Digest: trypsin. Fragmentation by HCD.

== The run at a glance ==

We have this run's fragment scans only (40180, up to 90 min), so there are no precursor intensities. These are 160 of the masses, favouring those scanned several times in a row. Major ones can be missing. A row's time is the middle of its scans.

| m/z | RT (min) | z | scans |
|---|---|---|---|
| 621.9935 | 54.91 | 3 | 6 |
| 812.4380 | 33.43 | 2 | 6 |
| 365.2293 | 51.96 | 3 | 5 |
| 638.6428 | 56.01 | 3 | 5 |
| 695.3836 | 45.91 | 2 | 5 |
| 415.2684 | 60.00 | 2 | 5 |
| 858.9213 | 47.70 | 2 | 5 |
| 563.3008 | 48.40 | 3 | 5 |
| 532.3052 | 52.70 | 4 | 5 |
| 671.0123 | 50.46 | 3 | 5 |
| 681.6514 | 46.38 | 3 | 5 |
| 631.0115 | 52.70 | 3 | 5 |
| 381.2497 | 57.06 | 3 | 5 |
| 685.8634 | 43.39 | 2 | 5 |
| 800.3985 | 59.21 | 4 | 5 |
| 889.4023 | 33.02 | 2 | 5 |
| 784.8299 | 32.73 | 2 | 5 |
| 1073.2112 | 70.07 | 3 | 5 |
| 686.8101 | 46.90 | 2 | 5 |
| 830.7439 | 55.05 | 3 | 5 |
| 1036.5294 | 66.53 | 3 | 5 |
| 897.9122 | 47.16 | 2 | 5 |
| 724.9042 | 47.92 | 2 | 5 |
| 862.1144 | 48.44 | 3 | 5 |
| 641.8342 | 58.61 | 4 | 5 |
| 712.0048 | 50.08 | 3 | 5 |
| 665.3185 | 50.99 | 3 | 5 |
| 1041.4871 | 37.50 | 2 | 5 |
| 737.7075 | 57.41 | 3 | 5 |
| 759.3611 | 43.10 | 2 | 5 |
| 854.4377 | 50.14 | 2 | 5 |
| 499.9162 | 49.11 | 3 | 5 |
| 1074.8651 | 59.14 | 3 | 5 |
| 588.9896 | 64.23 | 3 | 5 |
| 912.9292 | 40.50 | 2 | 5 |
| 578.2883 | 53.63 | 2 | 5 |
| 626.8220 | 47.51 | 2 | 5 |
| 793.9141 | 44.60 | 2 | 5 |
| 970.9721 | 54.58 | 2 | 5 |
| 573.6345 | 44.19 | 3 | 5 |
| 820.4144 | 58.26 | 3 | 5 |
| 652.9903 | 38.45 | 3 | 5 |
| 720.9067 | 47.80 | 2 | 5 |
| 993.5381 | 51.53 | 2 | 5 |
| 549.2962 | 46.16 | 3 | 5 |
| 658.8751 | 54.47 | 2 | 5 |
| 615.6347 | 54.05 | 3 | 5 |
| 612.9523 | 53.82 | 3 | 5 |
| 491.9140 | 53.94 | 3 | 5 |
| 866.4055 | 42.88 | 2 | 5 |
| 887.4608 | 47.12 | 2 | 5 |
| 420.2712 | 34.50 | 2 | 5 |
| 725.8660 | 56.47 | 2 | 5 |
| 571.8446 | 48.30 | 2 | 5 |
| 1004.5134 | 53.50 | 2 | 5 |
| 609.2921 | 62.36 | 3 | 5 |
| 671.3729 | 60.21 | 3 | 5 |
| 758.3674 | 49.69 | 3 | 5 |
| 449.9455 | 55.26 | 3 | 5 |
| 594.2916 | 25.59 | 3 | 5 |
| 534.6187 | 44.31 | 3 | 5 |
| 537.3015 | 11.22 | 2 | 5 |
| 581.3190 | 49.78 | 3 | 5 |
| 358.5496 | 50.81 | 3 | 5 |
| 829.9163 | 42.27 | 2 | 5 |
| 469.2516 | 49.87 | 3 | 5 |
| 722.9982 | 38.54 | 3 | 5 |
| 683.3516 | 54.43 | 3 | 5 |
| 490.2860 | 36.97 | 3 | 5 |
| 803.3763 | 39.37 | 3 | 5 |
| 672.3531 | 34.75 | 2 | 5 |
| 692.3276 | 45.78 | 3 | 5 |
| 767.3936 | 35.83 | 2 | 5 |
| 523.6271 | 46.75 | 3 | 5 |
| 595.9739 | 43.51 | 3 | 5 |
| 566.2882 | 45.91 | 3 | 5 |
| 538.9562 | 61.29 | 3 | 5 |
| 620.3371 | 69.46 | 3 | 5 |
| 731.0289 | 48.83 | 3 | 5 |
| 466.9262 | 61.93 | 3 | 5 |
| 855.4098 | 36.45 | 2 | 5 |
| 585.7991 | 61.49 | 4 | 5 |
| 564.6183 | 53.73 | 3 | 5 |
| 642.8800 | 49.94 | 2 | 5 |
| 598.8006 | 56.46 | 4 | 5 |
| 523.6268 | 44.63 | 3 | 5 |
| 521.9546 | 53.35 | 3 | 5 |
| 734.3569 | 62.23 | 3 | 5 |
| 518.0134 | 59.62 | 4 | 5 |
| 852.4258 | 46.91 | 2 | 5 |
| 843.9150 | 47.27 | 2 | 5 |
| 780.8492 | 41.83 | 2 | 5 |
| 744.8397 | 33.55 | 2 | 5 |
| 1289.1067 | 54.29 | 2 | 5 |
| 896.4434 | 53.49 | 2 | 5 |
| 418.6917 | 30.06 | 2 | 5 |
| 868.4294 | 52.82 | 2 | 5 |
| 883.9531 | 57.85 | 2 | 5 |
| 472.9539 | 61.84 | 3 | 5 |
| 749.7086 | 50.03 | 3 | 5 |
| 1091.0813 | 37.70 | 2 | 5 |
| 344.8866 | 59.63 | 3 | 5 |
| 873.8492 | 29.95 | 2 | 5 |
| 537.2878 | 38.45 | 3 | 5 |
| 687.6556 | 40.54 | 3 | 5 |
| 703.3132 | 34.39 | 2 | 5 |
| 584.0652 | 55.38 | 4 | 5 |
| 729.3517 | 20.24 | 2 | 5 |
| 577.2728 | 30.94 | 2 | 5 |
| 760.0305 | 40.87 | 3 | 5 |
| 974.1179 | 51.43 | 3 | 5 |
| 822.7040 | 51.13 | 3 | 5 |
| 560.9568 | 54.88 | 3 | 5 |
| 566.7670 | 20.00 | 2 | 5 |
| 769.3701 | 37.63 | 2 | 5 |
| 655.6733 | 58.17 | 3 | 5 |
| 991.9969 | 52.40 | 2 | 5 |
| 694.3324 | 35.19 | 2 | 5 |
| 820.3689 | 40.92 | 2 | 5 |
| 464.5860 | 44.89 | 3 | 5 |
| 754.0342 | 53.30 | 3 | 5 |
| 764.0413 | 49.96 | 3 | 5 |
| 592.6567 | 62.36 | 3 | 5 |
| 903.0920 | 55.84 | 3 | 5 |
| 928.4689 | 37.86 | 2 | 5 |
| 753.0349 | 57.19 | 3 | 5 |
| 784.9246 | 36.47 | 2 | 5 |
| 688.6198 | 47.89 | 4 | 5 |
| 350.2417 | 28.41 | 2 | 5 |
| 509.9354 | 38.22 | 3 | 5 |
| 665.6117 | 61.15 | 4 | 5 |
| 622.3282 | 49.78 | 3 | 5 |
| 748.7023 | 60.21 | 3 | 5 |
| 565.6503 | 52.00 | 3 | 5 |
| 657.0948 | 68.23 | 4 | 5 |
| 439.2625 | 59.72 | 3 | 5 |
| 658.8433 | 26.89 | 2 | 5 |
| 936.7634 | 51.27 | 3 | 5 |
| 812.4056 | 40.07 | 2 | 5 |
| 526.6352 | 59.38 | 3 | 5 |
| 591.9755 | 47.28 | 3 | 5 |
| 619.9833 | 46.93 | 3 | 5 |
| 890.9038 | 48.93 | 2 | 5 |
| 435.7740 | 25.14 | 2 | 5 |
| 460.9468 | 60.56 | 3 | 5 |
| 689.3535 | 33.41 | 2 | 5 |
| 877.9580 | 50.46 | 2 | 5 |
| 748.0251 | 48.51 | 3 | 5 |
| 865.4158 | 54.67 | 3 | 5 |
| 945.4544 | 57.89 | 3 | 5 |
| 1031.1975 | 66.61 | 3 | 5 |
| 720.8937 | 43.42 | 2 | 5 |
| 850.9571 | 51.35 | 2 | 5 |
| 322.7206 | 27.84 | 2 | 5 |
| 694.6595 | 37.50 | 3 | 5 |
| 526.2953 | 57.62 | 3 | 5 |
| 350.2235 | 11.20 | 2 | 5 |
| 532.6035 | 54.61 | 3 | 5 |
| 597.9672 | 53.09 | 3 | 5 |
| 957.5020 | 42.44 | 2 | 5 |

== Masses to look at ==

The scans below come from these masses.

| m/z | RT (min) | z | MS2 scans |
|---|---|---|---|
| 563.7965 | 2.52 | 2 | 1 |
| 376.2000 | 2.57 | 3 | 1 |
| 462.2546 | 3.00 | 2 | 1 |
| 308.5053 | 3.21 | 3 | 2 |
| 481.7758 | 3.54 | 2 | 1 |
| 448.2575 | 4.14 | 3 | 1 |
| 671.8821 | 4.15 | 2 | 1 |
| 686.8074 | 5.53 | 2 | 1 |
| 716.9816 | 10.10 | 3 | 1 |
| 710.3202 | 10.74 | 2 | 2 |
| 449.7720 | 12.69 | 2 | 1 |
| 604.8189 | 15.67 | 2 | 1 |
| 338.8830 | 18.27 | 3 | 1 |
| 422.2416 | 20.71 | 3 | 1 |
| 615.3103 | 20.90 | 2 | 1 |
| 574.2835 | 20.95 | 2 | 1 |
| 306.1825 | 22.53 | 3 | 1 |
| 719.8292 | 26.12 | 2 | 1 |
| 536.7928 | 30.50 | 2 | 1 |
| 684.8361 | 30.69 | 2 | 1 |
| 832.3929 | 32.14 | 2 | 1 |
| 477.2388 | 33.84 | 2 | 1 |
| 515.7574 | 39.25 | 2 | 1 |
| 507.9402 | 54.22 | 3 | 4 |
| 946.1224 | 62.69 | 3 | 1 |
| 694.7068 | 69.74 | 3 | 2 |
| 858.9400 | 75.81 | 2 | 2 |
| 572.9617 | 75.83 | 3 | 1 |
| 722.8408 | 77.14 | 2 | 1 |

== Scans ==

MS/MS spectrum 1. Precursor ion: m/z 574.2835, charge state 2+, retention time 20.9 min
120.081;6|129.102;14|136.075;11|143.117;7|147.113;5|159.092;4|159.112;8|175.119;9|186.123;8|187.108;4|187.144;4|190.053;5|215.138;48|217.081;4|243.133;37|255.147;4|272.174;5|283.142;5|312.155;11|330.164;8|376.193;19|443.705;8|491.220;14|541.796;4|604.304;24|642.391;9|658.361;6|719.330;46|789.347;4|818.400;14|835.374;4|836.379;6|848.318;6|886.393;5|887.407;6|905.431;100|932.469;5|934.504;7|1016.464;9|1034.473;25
Labelled peaks: {"175.119": "y1 +R", "376.193": "y3 +SN", "491.220": "y4 +D", "604.304": "y5 +L", "719.330": "y6 +D", "818.400": "y7 +V", "905.431": "y8 +S", "1034.473": "y9 +E", "243.133": "b2 +IE", "330.164": "b3 +S", "1016.464": "y9-H2O", "312.155": "b3-H2O", "215.138": "a2", "159.112": "SV-CO internal", "187.108": "SV internal", "217.081": "ES internal"}
Proposed peptides:
* IESVDLDSNR | confident

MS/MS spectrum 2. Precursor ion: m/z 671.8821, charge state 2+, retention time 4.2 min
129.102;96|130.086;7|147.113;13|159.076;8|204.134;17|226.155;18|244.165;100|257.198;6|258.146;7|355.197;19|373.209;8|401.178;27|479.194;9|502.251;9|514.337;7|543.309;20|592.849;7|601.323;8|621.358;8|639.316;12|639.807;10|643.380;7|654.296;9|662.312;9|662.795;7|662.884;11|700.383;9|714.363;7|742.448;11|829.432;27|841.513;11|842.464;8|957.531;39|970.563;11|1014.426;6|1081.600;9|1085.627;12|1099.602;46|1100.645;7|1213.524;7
Labelled peaks: {"147.113": "y1 +K", "244.165": "y2 +P", "373.209": "y3 +E", "502.251": "y4 +E", "601.323": "y5 +V", "700.383": "y6 +V", "829.432": "y7 +E", "957.531": "y8 +K", "1085.627": "y9 +K", "543.309": "y9^2", "592.849": "y10^2 +V", "621.358": "y11^2 +G", "159.076": "b2 +TG", "258.146": "b3 +V", "514.337": "b5 +KK", "643.380": "b6 +E", "742.448": "b7 +V", "841.513": "b8 +V", "970.563": "b9 +E", "1099.602": "b10 +E", "129.102": "y1-H2O", "130.086": "y1-NH3", "226.155": "y2-H2O", "355.197": "y3-H2O", "1081.600": "b10-H2O", "662.884": "parent-H2O^2", "257.198": "KK internal"}
Proposed peptides:
* TGVKKEVVEEPK | confident

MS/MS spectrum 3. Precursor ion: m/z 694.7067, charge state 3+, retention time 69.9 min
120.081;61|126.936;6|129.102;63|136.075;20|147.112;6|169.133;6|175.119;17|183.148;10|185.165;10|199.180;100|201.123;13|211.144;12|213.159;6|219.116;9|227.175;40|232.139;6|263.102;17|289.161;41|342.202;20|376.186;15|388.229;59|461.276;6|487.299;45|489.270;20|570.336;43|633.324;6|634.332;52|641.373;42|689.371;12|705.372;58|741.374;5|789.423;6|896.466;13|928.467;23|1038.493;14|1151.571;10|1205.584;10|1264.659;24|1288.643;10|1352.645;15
Labelled peaks: {"175.119": "y1 +R", "232.139": "y2 +G", "289.161": "y3 +G", "388.229": "y4 +V", "487.299": "y5 +V", "634.332": "y6 +M[Oxidation]", "705.372": "y7 +A", "1205.584": "y12", "1352.645": "y13 +F", "928.467": "y17^2", "227.175": "b2 +II", "342.202": "b3 +D", "489.270": "b4 +F", "1264.659": "b11", "689.371": "b12^2 +L", "570.336": "y6-CH4SO", "641.373": "y7-CH4SO", "896.466": "y17-CH4SO^2", "199.180": "a2", "461.276": "a4", "263.102": "DF internal", "376.186": "IDF internal", "120.081": "immonium F"}
Proposed peptides:
* IIDFIKFDTGNLAM[Oxidation]VVGGR | confident

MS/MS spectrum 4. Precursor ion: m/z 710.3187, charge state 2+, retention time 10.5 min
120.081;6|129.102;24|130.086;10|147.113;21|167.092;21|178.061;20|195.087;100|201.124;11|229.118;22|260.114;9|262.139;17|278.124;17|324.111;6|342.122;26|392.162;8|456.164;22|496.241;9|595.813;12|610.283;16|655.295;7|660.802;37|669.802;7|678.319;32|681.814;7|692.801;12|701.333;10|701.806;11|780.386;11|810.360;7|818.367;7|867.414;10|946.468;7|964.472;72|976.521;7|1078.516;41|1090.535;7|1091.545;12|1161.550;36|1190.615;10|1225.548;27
Labelled peaks: {"147.113": "y1 +K", "262.139": "y2 +D", "496.241": "y4 +SF", "610.283": "y5 +N", "780.386": "y7 +GI", "867.414": "y8 +S", "964.472": "y9 +P", "1078.516": "y10 +N", "1225.548": "y11 +M[Oxidation]", "681.814": "y12^2 +H", "195.087": "b2 +GH", "342.122": "b3 +M[Oxidation]", "456.164": "b4 +N", "810.360": "b8", "129.102": "y1-H2O", "130.086": "y1-NH3", "946.468": "y9-H2O", "1161.550": "y11-CH4SO", "278.124": "b3-CH4SO", "324.111": "b3-H2O", "167.092": "a2", "678.319": "parent-CH4SO^2", "701.806": "parent-NH3^2", "120.081": "immonium F"}
Proposed peptides:
* GHM[Oxidation]NPSGINSFDK | confident

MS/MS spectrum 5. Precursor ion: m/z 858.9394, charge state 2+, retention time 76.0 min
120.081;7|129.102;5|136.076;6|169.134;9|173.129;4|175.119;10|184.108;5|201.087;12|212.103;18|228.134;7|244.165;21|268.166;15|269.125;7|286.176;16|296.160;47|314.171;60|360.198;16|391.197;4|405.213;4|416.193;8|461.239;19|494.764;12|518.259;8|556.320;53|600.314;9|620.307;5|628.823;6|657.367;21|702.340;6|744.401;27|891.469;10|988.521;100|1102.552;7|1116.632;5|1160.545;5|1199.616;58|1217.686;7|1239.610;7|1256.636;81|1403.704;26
Labelled peaks: {"175.119": "y1 +R", "360.198": "y3 +GQ", "556.320": "y5 +PV", "657.367": "y6 +T", "744.401": "y7 +S", "891.469": "y8 +F", "988.521": "y9 +P", "494.764": "y9^2", "1199.616": "y11 +PN", "600.314": "y11^2", "1256.636": "y12 +G", "628.823": "y12^2", "1403.704": "y13 +F", "201.087": "b2 +[Acetyl]-AS", "314.171": "b3 +L", "461.239": "b4 +F", "518.259": "b5 +G", "1239.610": "y12-NH3", "620.307": "y12-NH3^2", "296.160": "b3-H2O", "286.176": "a3", "184.108": "PN-CO internal", "212.103": "PN internal", "269.125": "GPN internal", "405.213": "SLFG internal", "416.193": "FGPN internal", "120.081": "immonium F"}
Proposed peptides:
* [Acetyl]-ASLFGPNPFSTPVGQR | confident

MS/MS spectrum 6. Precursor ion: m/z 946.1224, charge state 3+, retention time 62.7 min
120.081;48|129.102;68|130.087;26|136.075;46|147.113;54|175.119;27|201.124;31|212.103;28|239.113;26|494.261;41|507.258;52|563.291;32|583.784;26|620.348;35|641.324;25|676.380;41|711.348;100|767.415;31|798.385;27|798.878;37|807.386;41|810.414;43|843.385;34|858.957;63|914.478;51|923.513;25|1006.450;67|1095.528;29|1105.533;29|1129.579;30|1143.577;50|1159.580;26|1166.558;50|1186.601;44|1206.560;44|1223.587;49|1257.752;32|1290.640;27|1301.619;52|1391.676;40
Labelled peaks: {"147.113": "y1 +K", "507.258": "y4 +C[Carbamidomethyl]TV", "620.348": "y5 +L", "767.415": "y6 +F", "914.478": "y7 +F", "1129.579": "y9 +SQ", "1186.601": "y10 +G", "1301.619": "y11 +N[Deamidated]", "807.386": "y14^2 +PNT", "239.113": "b2 +HT", "563.291": "b6", "676.380": "b7 +L", "1095.528": "b11", "1166.558": "b12 +A", "583.784": "b12^2", "1223.587": "b13 +G", "129.102": "y1-H2O", "130.087": "y1-NH3", "798.385": "y14-H2O^2", "798.878": "y14-NH3^2", "1290.640": "y25-H2O^2", "1159.580": "b13-CH4SO", "1206.560": "b13-NH3", "201.124": "LS internal", "212.103": "PN internal", "120.081": "immonium F"}
Proposed peptides:
* HTGPGILSM[Oxidation]ANAGPNTN[Deamidated]GSQFFLC[Carbamidomethyl]TVK | fairly confident

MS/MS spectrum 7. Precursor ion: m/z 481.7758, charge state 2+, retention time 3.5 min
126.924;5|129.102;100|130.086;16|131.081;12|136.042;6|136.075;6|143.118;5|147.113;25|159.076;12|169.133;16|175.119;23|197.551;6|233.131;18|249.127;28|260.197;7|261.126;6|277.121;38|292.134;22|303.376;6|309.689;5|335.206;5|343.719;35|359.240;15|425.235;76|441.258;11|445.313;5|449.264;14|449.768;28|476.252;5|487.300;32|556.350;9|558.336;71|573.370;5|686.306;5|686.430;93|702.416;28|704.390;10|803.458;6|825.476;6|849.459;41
Labelled peaks: {"175.119": "y1 +R", "359.240": "y3 +AL", "487.300": "y4 +Q", "558.336": "y5 +A", "686.430": "y6 +K", "343.719": "y6^2", "849.459": "y7 +M[Dioxidation]", "425.235": "y7^2", "277.121": "b2 +IM[Dioxidation]", "476.252": "b4 +KA", "335.206": "y6-NH3^2", "249.127": "a2", "292.134": "M[Dioxidation]K internal"}
Proposed peptides:
* IM[Dioxidation]KAQALR | fairly confident

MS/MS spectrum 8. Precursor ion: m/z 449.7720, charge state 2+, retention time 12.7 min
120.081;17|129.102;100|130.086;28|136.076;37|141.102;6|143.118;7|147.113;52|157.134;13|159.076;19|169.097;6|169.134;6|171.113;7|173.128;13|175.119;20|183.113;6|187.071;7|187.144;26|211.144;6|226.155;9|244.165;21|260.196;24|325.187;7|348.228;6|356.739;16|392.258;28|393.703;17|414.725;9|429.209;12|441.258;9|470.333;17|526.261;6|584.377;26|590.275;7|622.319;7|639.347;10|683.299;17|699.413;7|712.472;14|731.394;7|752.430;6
Labelled peaks: {"147.113": "y1 +K", "260.196": "y2 +L", "470.333": "y4 +PL", "584.377": "y5 +N", "712.472": "y6 +K", "356.739": "y6^2", "392.258": "y7^2 +A", "187.071": "b2 +DA", "429.209": "b4 +KN", "526.261": "b5 +P", "639.347": "b6 +L", "752.430": "b7 +L", "129.102": "y1-H2O", "130.086": "y1-NH3", "348.228": "y6-NH3^2", "622.319": "b6-NH3", "159.076": "a2", "441.258": "parent-NH3^2", "211.144": "PL internal", "325.187": "NPL internal"}
Proposed peptides:
* DAKNPLLK | confident

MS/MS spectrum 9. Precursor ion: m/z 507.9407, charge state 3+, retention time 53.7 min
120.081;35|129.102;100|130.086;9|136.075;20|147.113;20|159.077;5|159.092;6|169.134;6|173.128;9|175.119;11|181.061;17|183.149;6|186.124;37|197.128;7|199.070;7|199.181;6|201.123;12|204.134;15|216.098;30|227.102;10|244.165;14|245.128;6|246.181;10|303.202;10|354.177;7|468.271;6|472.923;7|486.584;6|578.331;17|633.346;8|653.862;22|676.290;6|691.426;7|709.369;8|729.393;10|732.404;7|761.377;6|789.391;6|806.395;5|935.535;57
Labelled peaks: {"147.113": "y1 +K", "204.134": "y2 +G", "303.202": "y3 +V", "578.331": "y5 +FQ", "935.535": "y8 +PFI", "468.271": "y8^2", "653.862": "y12^2", "216.098": "b2 +SQ", "129.102": "y1-H2O", "130.086": "y1-NH3", "186.124": "y2-H2O", "199.070": "b2-NH3", "245.128": "PF internal", "732.404": "PFIFQV internal", "120.081": "immonium F"}
Proposed peptides:
* SQGEGKPFIFQVGK | confident

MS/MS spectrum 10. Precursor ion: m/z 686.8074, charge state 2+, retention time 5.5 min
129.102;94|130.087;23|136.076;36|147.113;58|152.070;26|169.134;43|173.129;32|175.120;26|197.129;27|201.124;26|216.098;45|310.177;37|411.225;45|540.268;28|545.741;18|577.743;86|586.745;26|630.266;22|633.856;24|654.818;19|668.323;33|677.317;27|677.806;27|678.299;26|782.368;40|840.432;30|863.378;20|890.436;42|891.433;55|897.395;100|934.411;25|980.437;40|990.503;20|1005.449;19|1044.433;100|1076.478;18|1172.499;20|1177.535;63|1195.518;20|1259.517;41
Labelled peaks: {"147.113": "y1 +K", "310.177": "y2 +Y", "411.225": "y3 +T", "540.268": "y4 +E", "668.323": "y5 +Q", "782.368": "y6 +N", "897.395": "y7 +D", "1044.433": "y8 +M[Oxidation]", "1172.499": "y9 +Q", "586.745": "y9^2", "1259.517": "y10 +S", "630.266": "y10^2", "201.124": "b2 +IS", "129.102": "y1-H2O", "130.087": "y1-NH3", "980.437": "y8-CH4SO", "577.743": "y9-H2O^2", "1195.518": "y10-CH4SO", "173.129": "a2", "677.806": "parent-H2O^2", "678.299": "parent-NH3^2", "216.098": "SQ internal", "136.076": "immonium Y"}
Proposed peptides:
* ISQM[Oxidation]DNQETYK | confident

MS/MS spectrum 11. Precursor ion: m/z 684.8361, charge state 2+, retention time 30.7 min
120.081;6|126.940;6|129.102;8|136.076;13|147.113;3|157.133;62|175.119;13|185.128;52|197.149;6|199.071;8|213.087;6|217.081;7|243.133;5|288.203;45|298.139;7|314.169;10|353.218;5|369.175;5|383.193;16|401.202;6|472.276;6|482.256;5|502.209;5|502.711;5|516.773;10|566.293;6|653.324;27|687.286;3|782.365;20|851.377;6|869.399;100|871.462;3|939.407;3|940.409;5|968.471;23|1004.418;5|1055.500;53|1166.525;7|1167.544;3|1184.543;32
Labelled peaks: {"175.119": "y1 +R", "288.203": "y2 +L", "566.293": "y4 +YD", "653.324": "y5 +S", "782.365": "y6 +E", "869.399": "y7 +S", "968.471": "y8 +V", "1055.500": "y9 +S", "1184.543": "y10 +E", "185.128": "b2 +AL", "314.169": "b3 +E", "401.202": "b4 +S", "1166.525": "y10-H2O", "383.193": "b4-H2O", "482.256": "b5-H2O", "157.133": "a2", "199.071": "ES-H2O internal", "217.081": "ES internal", "243.133": "LE internal", "136.076": "immonium Y"}
Proposed peptides:
* ALESVSESYDLR | confident

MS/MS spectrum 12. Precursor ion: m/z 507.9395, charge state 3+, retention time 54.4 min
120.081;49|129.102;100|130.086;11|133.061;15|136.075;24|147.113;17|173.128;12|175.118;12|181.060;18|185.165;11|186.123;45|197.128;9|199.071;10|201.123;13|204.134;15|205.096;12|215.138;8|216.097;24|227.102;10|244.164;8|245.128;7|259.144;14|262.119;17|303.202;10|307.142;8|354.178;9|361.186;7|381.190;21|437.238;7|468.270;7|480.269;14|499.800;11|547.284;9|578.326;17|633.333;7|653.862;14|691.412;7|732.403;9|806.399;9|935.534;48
The same precursor as scan 9. The peaks in common include that scan's b2, y1, y2, y3, y5, y8, y8^2 and y12^2.
Labelled peaks: {"147.113": "y1 +K", "204.134": "y2 +G", "303.202": "y3 +V", "578.326": "y5 +FQ", "691.412": "y6 +I", "935.534": "y8 +PF", "468.270": "y8^2", "653.862": "y12^2", "216.097": "b2 +SQ", "129.102": "y1-H2O", "130.086": "y1-NH3", "186.123": "y2-H2O", "199.071": "b2-NH3", "732.403": "PFIFQV internal", "120.081": "immonium F"}
Proposed peptides:
* SQGEGKPFIFQVGK | confident

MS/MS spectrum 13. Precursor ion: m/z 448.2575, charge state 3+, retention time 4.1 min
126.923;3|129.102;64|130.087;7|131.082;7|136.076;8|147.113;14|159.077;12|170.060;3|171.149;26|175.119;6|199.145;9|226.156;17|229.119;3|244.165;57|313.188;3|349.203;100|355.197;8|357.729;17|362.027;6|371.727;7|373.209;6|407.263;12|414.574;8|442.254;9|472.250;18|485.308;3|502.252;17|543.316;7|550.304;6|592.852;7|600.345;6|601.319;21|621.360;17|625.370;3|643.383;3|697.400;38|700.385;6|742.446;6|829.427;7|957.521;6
Same neutral mass as scan 2, at another charge and at about the same time. Shared peaks include scan 2's y4, y5, y6, y7, y8, y9^2, y10^2 and y11^2.
Labelled peaks: {"147.113": "y1 +K", "244.165": "y2 +P", "373.209": "y3 +E", "502.252": "y4 +E", "601.319": "y5 +V", "700.385": "y6 +V", "829.427": "y7 +E", "957.521": "y8 +K", "543.316": "y9^2 +K", "592.852": "y10^2 +V", "621.360": "y11^2 +G", "414.574": "y11^3", "159.077": "b2 +TG", "643.383": "b6", "742.446": "b7 +V", "371.727": "b7^2", "550.304": "b10^2 +VEE", "129.102": "y1-H2O", "130.087": "y1-NH3", "226.156": "y2-H2O", "355.197": "y3-H2O", "625.370": "b6-H2O", "313.188": "b6-H2O^2", "131.082": "a2", "442.254": "parent-H2O^3", "171.149": "VV-CO internal", "199.145": "VV internal", "229.119": "EV internal", "485.308": "VKKE internal"}
Proposed peptides:
* TGVKKEVVEEPK | confident

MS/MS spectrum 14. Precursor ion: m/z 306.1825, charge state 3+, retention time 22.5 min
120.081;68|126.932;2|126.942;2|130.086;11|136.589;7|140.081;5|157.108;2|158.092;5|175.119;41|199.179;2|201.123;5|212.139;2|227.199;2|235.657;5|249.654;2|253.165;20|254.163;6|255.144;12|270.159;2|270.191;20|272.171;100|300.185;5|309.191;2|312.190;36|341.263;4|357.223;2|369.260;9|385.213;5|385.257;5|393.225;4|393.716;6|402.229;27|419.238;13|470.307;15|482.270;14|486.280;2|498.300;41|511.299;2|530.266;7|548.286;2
Labelled peaks: {"175.119": "y1 +R", "272.171": "y2 +P", "136.589": "y2^2", "419.238": "y3 +F", "548.286": "y4 +E", "402.229": "y6^2 +RV", "270.191": "b2 +IR", "369.260": "b3 +V", "498.300": "b4 +E", "249.654": "b4^2", "157.108": "y1-H2O", "158.092": "y1-NH3", "255.144": "y2-NH3", "530.266": "y4-H2O", "393.225": "y6-H2O^2", "393.716": "y6-NH3^2", "253.165": "b2-NH3", "341.263": "a3", "470.307": "a4", "120.081": "immonium F"}
Proposed peptides:
* IRVEFPR | confident

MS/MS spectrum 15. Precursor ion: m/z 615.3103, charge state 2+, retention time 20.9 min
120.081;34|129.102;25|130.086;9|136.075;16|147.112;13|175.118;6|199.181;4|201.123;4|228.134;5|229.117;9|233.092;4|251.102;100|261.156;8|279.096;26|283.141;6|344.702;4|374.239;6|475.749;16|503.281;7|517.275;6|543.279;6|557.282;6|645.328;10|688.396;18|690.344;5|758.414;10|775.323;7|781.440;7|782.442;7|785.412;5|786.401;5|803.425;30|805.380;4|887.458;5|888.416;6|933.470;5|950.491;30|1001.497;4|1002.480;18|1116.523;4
Labelled peaks: {"175.118": "y1 +R", "517.275": "y4 +DVQ", "645.328": "y5 +Q", "758.414": "y6 +L", "887.458": "y7 +E", "1002.480": "y8 +D", "1116.523": "y9 +N", "228.134": "b2 +LN"}
Proposed peptides:
* LNDELQDVQR | fairly confident
Probably mixed in: DYFDGKELNK, charge 2, m/z 614.80; its peaks: y1 147.112, y2 261.156, b2 279.096, y3 374.239, y4 503.281, y6 688.396, y7 803.425, y8 950.491

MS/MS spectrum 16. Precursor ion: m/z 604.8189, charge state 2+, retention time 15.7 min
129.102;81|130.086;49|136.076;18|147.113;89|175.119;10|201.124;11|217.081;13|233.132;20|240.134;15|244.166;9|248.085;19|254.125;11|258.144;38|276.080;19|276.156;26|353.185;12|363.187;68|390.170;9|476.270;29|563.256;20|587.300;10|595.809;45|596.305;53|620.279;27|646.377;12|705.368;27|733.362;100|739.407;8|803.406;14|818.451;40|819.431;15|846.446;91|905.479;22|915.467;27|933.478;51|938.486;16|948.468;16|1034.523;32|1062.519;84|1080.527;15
Labelled peaks: {"147.113": "y1 +K", "276.156": "y2 +E", "363.187": "y3 +S", "476.270": "y4 +L", "646.377": "y6 +GI", "938.486": "y8 +YE", "563.256": "b4", "620.279": "b5 +G", "733.362": "b6 +I", "846.446": "b7 +L", "933.478": "b8 +S", "1062.519": "b9 +E", "129.102": "y1-H2O", "130.086": "y1-NH3", "258.144": "y2-H2O", "254.125": "b2-NH3", "915.467": "b8-H2O", "705.368": "a6", "818.451": "a7", "905.479": "a8", "1034.523": "a9", "595.809": "parent-H2O^2", "596.305": "parent-NH3^2", "201.124": "LS internal", "217.081": "SE internal", "136.076": "immonium Y"}
Proposed peptides:
* NRYEGILSEK | confident

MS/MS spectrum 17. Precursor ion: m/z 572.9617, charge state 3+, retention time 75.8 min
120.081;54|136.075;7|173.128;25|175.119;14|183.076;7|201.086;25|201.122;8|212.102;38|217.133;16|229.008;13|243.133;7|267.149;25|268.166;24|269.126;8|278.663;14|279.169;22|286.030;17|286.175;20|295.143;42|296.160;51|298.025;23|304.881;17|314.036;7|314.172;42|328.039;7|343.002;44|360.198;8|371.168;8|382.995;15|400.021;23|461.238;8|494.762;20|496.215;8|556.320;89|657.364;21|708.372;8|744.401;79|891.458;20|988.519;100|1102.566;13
The same neutral mass as scan 5, in a different charge state and at about the same time. The peaks in common include scan 5's y1, y3, y5, y6, y7, y8, y9 and y9^2.
Labelled peaks: {"175.119": "y1 +R", "360.198": "y3 +GQ", "556.320": "y5 +PV", "278.663": "y5^2", "657.364": "y6 +T", "744.401": "y7 +S", "891.458": "y8 +F", "988.519": "y9 +P", "494.762": "y9^2", "1102.566": "y10 +N", "201.086": "b2 +[Acetyl]-AS", "314.172": "b3 +L", "461.238": "b4 +F", "183.076": "b2-H2O", "296.160": "b3-H2O", "286.175": "a3", "173.128": "SL-CO internal", "201.122": "SL internal", "212.102": "PN internal", "269.126": "GPN internal", "120.081": "immonium F"}
Proposed peptides:
* [Acetyl]-ASLFGPNPFSTPVGQR | confident

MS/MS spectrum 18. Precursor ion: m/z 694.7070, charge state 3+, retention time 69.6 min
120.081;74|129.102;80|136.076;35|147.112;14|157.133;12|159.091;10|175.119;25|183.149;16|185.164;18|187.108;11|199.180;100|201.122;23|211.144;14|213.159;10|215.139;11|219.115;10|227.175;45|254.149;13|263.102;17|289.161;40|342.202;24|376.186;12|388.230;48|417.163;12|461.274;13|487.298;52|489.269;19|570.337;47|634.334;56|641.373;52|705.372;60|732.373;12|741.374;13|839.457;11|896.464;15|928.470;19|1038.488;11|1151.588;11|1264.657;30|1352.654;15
Same precursor as scan 3 and at about the same time. The peaks in common include that scan's y1, y3, y4, y5, y6, y7, y13 and y17^2.
Labelled peaks: {"175.119": "y1 +R", "289.161": "y3 +GG", "388.230": "y4 +V", "487.298": "y5 +V", "634.334": "y6 +M[Oxidation]", "705.372": "y7 +A", "1352.654": "y13", "928.470": "y17^2", "227.175": "b2 +II", "342.202": "b3 +D", "489.269": "b4 +F", "1264.657": "b11", "570.337": "y6-CH4SO", "641.373": "y7-CH4SO", "732.373": "y14-NH3^2", "199.180": "a2", "461.274": "a4", "263.102": "DF internal", "376.186": "IDF internal", "120.081": "immonium F"}
Proposed peptides:
* IIDFIKFDTGNLAM[Oxidation]VVGGR | confident

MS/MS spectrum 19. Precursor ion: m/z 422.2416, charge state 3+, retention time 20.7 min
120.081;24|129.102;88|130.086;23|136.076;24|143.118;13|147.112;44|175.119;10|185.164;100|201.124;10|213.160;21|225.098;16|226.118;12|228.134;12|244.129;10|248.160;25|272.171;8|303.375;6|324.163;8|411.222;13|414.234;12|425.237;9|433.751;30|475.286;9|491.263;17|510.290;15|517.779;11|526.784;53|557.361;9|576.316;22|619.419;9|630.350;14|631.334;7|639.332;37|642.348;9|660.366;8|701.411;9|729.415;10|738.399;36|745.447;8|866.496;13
Labelled peaks: {"147.112": "y1 +K", "248.160": "y2 +T", "411.222": "y3 +Y", "510.290": "y4 +V", "639.332": "y5 +E", "738.399": "y6 +V", "866.496": "y7 +K", "433.751": "y7^2", "491.263": "y8^2 +D", "526.784": "y9^2 +A", "576.316": "y10^2 +V", "213.160": "b2 +LV", "129.102": "y1-H2O", "130.086": "y1-NH3", "425.237": "y7-NH3^2", "517.779": "y9-H2O^2", "185.164": "a2", "244.129": "DK internal", "414.234": "VADK internal", "136.076": "immonium Y"}
Proposed peptides:
* LVADKVEVYTK | confident

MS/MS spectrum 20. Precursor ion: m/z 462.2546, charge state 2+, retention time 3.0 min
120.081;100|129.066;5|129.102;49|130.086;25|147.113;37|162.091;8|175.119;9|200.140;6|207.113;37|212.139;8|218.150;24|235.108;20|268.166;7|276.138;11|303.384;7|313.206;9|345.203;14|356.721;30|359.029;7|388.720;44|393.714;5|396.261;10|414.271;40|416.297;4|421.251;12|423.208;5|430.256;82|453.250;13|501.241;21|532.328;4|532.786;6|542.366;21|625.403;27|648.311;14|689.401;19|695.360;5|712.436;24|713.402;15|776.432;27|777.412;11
Labelled peaks: {"147.113": "y1 +K", "218.150": "y2 +A", "414.271": "y4 +PV", "542.366": "y5 +K", "689.401": "y6 +M[Oxidation]", "345.203": "y6^2", "776.432": "y7 +S", "388.720": "y7^2", "235.108": "b2 +FS", "129.102": "y1-H2O", "130.086": "y1-NH3", "200.140": "y2-H2O", "396.261": "y4-H2O", "625.403": "y6-CH4SO", "313.206": "y6-CH4SO^2", "712.436": "y7-CH4SO", "356.721": "y7-CH4SO^2", "713.402": "b7-CH4SO", "207.113": "a2", "430.256": "parent-CH4SO^2", "453.250": "parent-H2O^2", "268.166": "PVA internal", "276.138": "M[Oxidation]K internal", "120.081": "immonium F"}
Proposed peptides:
* FSM[Oxidation]KPVAK | confident

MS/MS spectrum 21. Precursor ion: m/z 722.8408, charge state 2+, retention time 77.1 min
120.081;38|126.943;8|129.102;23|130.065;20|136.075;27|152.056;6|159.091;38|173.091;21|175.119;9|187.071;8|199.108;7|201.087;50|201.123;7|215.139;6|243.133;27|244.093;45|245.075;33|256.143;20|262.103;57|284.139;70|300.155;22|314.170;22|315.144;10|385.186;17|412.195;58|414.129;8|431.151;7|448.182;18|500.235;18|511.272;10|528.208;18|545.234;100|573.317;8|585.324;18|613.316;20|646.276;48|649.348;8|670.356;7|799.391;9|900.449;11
Labelled peaks: {"262.103": "y2 +QD", "448.182": "y3 +W", "545.234": "y4 +P", "646.276": "y5 +T", "201.087": "b2 +AE", "314.170": "b3 +L", "500.235": "b5 +EG", "613.316": "b6 +I", "799.391": "b7 +W", "900.449": "b8 +T", "244.093": "y2-H2O", "245.075": "y2-NH3", "431.151": "y3-NH3", "528.208": "y4-NH3", "173.091": "a2", "585.324": "a6", "187.071": "EG internal", "199.108": "TP internal", "215.139": "EL-CO internal", "243.133": "EL internal", "256.143": "PW-CO internal", "284.139": "PW internal", "300.155": "LEG internal", "315.144": "WQ internal", "385.186": "WTP internal", "412.195": "PWQ internal", "159.091": "immonium W"}
Proposed peptides:
* AELEGIWTPWQD | confident

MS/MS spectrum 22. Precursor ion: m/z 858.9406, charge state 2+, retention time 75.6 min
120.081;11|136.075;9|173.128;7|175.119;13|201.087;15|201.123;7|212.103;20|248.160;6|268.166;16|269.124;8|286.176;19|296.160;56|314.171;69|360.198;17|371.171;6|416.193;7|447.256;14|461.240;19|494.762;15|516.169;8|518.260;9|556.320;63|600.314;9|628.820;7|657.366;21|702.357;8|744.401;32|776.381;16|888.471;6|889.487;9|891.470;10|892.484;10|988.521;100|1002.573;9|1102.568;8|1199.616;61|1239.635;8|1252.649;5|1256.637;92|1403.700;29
The same precursor as scan 5 and at about the same time. The peaks in common include scan 5's y8, y9, y9^2, y11, y11^2, y12, y12^2 and y13.
Labelled peaks: {"175.119": "y1 +R", "360.198": "y3 +GQ", "556.320": "y5 +PV", "657.366": "y6 +T", "744.401": "y7 +S", "891.470": "y8 +F", "988.521": "y9 +P", "494.762": "y9^2", "1102.568": "y10 +N", "1199.616": "y11 +P", "600.314": "y11^2", "1256.637": "y12 +G", "628.820": "y12^2", "1403.700": "y13 +F", "702.357": "y13^2", "201.087": "b2 +[Acetyl]-AS", "314.171": "b3 +L", "461.240": "b4 +F", "518.260": "b5 +G", "296.160": "b3-H2O", "286.176": "a3", "173.128": "SL-CO internal", "201.123": "SL internal", "212.103": "PN internal", "269.124": "GPN internal", "416.193": "FGPN internal", "120.081": "immonium F"}
Proposed peptides:
* [Acetyl]-ASLFGPNPFSTPVGQR | confident

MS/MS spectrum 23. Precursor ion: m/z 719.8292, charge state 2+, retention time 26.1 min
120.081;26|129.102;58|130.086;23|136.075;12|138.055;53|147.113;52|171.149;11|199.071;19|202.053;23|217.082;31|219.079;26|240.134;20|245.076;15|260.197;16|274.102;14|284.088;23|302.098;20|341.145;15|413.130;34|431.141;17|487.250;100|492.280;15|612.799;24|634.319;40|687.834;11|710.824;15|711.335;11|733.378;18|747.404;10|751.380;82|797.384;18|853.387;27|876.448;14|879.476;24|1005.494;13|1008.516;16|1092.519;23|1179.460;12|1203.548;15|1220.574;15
Labelled peaks: {"147.113": "y1 +K", "260.197": "y2 +I", "751.380": "y6", "879.476": "y7 +K", "1008.516": "y8 +E", "612.799": "y10^2 +SE", "302.098": "b3 +[Acetyl]-GDS", "431.141": "b4 +E", "1179.460": "b10", "129.102": "y1-H2O", "130.086": "y1-NH3", "284.088": "b3-H2O", "413.130": "b4-H2O", "274.102": "a3", "710.824": "parent-H2O^2", "199.071": "SE-H2O internal", "217.082": "SE internal", "120.081": "immonium F"}
Proposed peptides:
* [Acetyl]-GDSEEKPC[Carbamidomethyl]SFIK | confident

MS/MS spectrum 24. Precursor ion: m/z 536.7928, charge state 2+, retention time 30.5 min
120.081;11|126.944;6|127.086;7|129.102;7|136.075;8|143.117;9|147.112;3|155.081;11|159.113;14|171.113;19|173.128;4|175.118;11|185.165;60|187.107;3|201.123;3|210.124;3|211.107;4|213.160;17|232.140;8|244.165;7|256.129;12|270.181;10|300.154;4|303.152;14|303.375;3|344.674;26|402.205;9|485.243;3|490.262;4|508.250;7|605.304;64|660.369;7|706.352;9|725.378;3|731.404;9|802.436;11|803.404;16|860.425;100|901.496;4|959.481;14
Labelled peaks: {"175.118": "y1 +R", "232.140": "y2 +G", "508.250": "y4 +FE", "605.304": "y5 +P", "303.152": "y5^2", "706.352": "y6 +T", "803.404": "y7 +P", "402.205": "y7^2", "860.425": "y8 +G", "213.160": "b2 +LV", "270.181": "b3 +G", "344.674": "y6-H2O^2", "185.165": "a2", "127.086": "GP-CO internal", "155.081": "GP internal", "256.129": "GPT internal", "120.081": "immonium F"}
Proposed peptides:
* LVGPTPFEGR | confident

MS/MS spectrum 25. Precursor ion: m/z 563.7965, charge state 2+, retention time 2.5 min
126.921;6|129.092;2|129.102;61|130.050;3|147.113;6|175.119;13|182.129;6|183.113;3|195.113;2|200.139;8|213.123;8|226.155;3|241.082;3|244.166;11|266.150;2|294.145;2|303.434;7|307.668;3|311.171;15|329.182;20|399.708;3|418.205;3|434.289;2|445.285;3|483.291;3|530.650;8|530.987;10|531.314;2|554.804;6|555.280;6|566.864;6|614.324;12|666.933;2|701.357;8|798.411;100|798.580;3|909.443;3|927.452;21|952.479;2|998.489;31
Labelled peaks: {"175.119": "y1 +R", "418.205": "y3 +QD", "614.324": "y5 +PV", "307.668": "y5^2", "701.357": "y6 +S", "798.411": "y7 +P", "399.708": "y7^2", "927.452": "y8 +E", "998.489": "y9 +A", "200.139": "b2 +KA", "329.182": "b3 +E", "952.479": "b9", "909.443": "y8-H2O", "182.129": "b2-H2O", "183.113": "b2-NH3", "311.171": "b3-H2O", "555.280": "parent-NH3^2"}
Proposed peptides:
* KAEPSPVQDR | confident

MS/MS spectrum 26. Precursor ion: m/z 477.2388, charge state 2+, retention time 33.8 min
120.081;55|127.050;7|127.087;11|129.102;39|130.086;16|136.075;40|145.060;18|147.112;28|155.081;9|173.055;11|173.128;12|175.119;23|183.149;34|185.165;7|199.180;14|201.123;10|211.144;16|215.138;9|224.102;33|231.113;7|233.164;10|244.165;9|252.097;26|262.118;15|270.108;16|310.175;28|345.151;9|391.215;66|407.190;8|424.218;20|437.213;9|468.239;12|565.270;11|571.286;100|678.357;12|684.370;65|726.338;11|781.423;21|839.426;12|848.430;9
Labelled peaks: {"147.112": "y1 +K", "310.175": "y2 +Y", "424.218": "y3 +N", "571.286": "y4 +F", "684.370": "y5 +L", "781.423": "y6 +P", "391.215": "y6^2", "173.055": "b2 +DG", "270.108": "b3 +P", "129.102": "y1-H2O", "130.086": "y1-NH3", "407.190": "y3-NH3", "252.097": "b3-H2O", "145.060": "a2", "127.087": "GP-CO internal", "155.081": "GP internal", "183.149": "PL-CO internal", "211.144": "PL internal", "262.118": "FN internal", "120.081": "immonium F", "136.075": "immonium Y"}
Proposed peptides:
* DGPLFNYK | confident

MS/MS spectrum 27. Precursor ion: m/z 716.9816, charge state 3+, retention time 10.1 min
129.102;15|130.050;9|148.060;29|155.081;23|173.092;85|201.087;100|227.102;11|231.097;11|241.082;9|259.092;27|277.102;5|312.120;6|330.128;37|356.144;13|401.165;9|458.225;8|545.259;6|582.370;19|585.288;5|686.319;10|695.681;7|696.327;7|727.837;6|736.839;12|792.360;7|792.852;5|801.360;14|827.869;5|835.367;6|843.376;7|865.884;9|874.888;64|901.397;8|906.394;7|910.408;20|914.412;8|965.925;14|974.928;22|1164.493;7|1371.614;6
Labelled peaks: {"148.060": "y1 +E", "801.360": "y15^2", "901.397": "b8", "130.050": "y1-H2O", "201.087": "y2-H2O", "686.319": "y7-H2O", "792.360": "y15-H2O^2", "792.852": "y15-NH3^2", "312.120": "EEA-H2O internal", "330.128": "EEA internal"}
Proposed peptides:
* ENSESKPEN[Deamidated]EEAVKADGNAE isolated at M+1 | doubtful
* ENSESKPENEEAVKADGN[Deamidated]AE isolated at M+1 | doubtful
* EN[Deamidated]SESKPENEEAVKADGNAE isolated at M+1 | doubtful
* ENSESKPENEEAVKADGNAE isolated at M+2 | doubtful
The 1 Da shift has two readings: isotope or deamidation.

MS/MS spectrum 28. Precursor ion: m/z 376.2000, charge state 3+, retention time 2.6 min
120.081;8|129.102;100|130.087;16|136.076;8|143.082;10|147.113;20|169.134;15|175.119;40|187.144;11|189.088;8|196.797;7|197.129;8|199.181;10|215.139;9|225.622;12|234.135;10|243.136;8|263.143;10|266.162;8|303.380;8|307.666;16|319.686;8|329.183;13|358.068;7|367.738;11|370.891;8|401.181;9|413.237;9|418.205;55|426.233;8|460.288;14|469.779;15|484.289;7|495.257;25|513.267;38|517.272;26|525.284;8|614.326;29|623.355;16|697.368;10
Same neutral mass as scan 25, at another charge and at about the same time. Shared peaks include that scan's b3, y1, y3, y5 and y5^2.
Labelled peaks: {"175.119": "y1 +R", "418.205": "y3 +QD", "517.272": "y4 +V", "614.326": "y5 +P", "307.666": "y5^2", "329.183": "b3 +KAE", "426.233": "b4 +P", "513.267": "b5 +S", "401.181": "y3-NH3", "495.257": "b5-H2O"}
Proposed peptides:
* KAEPSPVQDR | confident

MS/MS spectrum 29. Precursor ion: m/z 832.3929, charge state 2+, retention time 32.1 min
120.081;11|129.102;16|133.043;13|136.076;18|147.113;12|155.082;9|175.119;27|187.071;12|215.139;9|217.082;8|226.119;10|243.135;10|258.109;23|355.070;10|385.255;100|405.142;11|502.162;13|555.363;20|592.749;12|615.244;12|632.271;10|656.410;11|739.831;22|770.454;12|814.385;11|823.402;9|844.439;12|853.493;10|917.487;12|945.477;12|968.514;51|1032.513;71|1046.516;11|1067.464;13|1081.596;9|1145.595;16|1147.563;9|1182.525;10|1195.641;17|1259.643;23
Labelled peaks: {"175.119": "y1 +R", "385.255": "y3 +PI", "555.363": "y5 +GL", "656.410": "y6 +T", "770.454": "y7 +N", "917.487": "y8 +M[Oxidation]", "1032.513": "y9 +D", "1145.595": "y10 +I", "1259.643": "y11 +N", "187.071": "b2 +GE", "258.109": "b3 +A", "405.142": "b4 +M[Oxidation]", "632.271": "b6 +NI", "853.493": "y8-CH4SO", "968.514": "y9-CH4SO", "1081.596": "y10-CH4SO", "1195.641": "y11-CH4SO", "502.162": "b5-NH3", "615.244": "b6-NH3"}
Proposed peptides:
* GEAM[Oxidation]NIDM[Oxidation]NTGLPIR | confident

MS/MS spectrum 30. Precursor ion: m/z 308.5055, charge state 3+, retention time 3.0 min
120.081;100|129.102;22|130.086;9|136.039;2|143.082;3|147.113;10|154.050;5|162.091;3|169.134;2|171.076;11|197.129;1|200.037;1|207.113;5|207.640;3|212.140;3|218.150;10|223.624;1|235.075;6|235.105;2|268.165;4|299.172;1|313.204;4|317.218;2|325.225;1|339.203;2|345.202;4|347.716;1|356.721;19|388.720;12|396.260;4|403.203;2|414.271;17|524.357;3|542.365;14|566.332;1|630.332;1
Same neutral mass as scan 20, in a different charge state and at about the same time. Shared peaks include that scan's b2, y1, y2, y4, y5, y6^2 and y7^2.
Labelled peaks: {"147.113": "y1 +K", "218.150": "y2 +A", "317.218": "y3 +V", "414.271": "y4 +P", "207.640": "y4^2", "542.365": "y5 +K", "345.202": "y6^2 +M[Oxidation]", "388.720": "y7^2 +S", "235.105": "b2 +FS", "129.102": "y1-H2O", "130.086": "y1-NH3", "396.260": "y4-H2O", "313.204": "y6-CH4SO^2", "356.721": "y7-CH4SO^2", "207.113": "a2", "169.134": "PV-CO internal", "197.129": "PV internal", "235.075": "SM[Oxidation] internal", "268.165": "PVA internal", "325.225": "KPV internal", "120.081": "immonium F"}
Proposed peptides:
* FSM[Oxidation]KPVAK | confident

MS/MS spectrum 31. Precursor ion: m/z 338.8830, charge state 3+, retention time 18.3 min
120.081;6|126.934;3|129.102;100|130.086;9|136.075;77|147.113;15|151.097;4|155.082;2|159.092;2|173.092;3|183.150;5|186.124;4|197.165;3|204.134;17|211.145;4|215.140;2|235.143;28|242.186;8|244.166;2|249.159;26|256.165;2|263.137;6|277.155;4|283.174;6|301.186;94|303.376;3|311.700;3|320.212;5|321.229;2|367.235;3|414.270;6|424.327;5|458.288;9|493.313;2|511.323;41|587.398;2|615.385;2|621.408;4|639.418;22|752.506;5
Labelled peaks: {"147.113": "y1 +K", "204.134": "y2 +G", "301.186": "y3 +P", "151.097": "y3^2", "414.270": "y4 +L", "511.323": "y5 +P", "256.165": "y5^2", "639.418": "y6 +K", "320.212": "y6^2", "752.506": "y7 +L", "458.288": "y8^2 +Y", "263.137": "b2 +VY", "129.102": "y1-H2O", "130.086": "y1-NH3", "186.124": "y2-H2O", "283.174": "y3-H2O", "311.700": "y6-NH3^2", "235.143": "a2", "155.082": "PG internal", "183.150": "PL-CO internal", "211.145": "PL internal", "242.186": "LK internal", "249.159": "YL-CO internal", "277.155": "YL internal", "136.075": "immonium Y"}
Proposed peptides:
* VYLKPLPGK | confident

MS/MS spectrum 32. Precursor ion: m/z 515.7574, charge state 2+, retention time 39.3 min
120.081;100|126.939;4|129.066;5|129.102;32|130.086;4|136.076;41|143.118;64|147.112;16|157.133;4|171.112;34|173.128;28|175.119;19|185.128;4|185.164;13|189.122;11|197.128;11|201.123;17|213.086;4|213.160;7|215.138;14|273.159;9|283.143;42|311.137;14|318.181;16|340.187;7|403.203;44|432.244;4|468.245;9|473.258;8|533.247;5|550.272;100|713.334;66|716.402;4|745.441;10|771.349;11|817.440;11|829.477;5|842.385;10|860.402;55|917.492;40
Labelled peaks: {"175.119": "y1 +R", "403.203": "y4 +GGN", "550.272": "y5 +F", "713.334": "y6 +Y", "860.402": "y7 +F", "171.112": "b2 +GI", "318.181": "b3 +F", "533.247": "y5-NH3", "143.118": "a2", "283.143": "FY-CO internal", "311.137": "FY internal", "120.081": "immonium F", "136.076": "immonium Y"}
Proposed peptides:
* GIFYFGGNR | confident

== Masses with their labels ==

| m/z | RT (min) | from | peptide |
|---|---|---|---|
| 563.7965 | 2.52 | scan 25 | KAEPSPVQDR |
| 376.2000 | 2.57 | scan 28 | KAEPSPVQDR |
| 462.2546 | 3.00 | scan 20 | FSM[Oxidation]KPVAK |
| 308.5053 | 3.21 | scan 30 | FSM[Oxidation]KPVAK |
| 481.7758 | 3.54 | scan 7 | IM[Dioxidation]KAQALR |
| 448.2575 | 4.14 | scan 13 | TGVKKEVVEEPK |
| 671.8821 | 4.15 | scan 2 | TGVKKEVVEEPK |
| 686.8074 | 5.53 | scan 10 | ISQM[Oxidation]DNQETYK |
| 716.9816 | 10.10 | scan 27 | ENSESKPEN[Deamidated]EEAVKADGNAE isolated at M+1 (only a guess) |
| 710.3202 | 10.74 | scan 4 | GHM[Oxidation]NPSGINSFDK |
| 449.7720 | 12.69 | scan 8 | DAKNPLLK |
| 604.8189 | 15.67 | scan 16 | NRYEGILSEK |
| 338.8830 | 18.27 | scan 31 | VYLKPLPGK |
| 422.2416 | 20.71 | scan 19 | LVADKVEVYTK |
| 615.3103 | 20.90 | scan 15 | LNDELQDVQR |
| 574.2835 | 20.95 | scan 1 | IESVDLDSNR |
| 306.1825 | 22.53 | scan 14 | IRVEFPR |
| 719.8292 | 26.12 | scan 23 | [Acetyl]-GDSEEKPC[Carbamidomethyl]SFIK |
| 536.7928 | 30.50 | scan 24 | LVGPTPFEGR |
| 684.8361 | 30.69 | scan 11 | ALESVSESYDLR |
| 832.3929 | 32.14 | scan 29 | GEAM[Oxidation]NIDM[Oxidation]NTGLPIR |
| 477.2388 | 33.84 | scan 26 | DGPLFNYK |
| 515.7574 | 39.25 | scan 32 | GIFYFGGNR |
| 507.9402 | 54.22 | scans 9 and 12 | SQGEGKPFIFQVGK |
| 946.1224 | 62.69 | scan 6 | HTGPGILSM[Oxidation]ANAGPNTN[Deamidated]GSQFFLC[Carbamidomethyl]TVK |
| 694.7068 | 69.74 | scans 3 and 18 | IIDFIKFDTGNLAM[Oxidation]VVGGR |
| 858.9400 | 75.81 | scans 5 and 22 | [Acetyl]-ASLFGPNPFSTPVGQR |
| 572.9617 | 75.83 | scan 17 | [Acetyl]-ASLFGPNPFSTPVGQR |
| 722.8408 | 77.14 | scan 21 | AELEGIWTPWQD |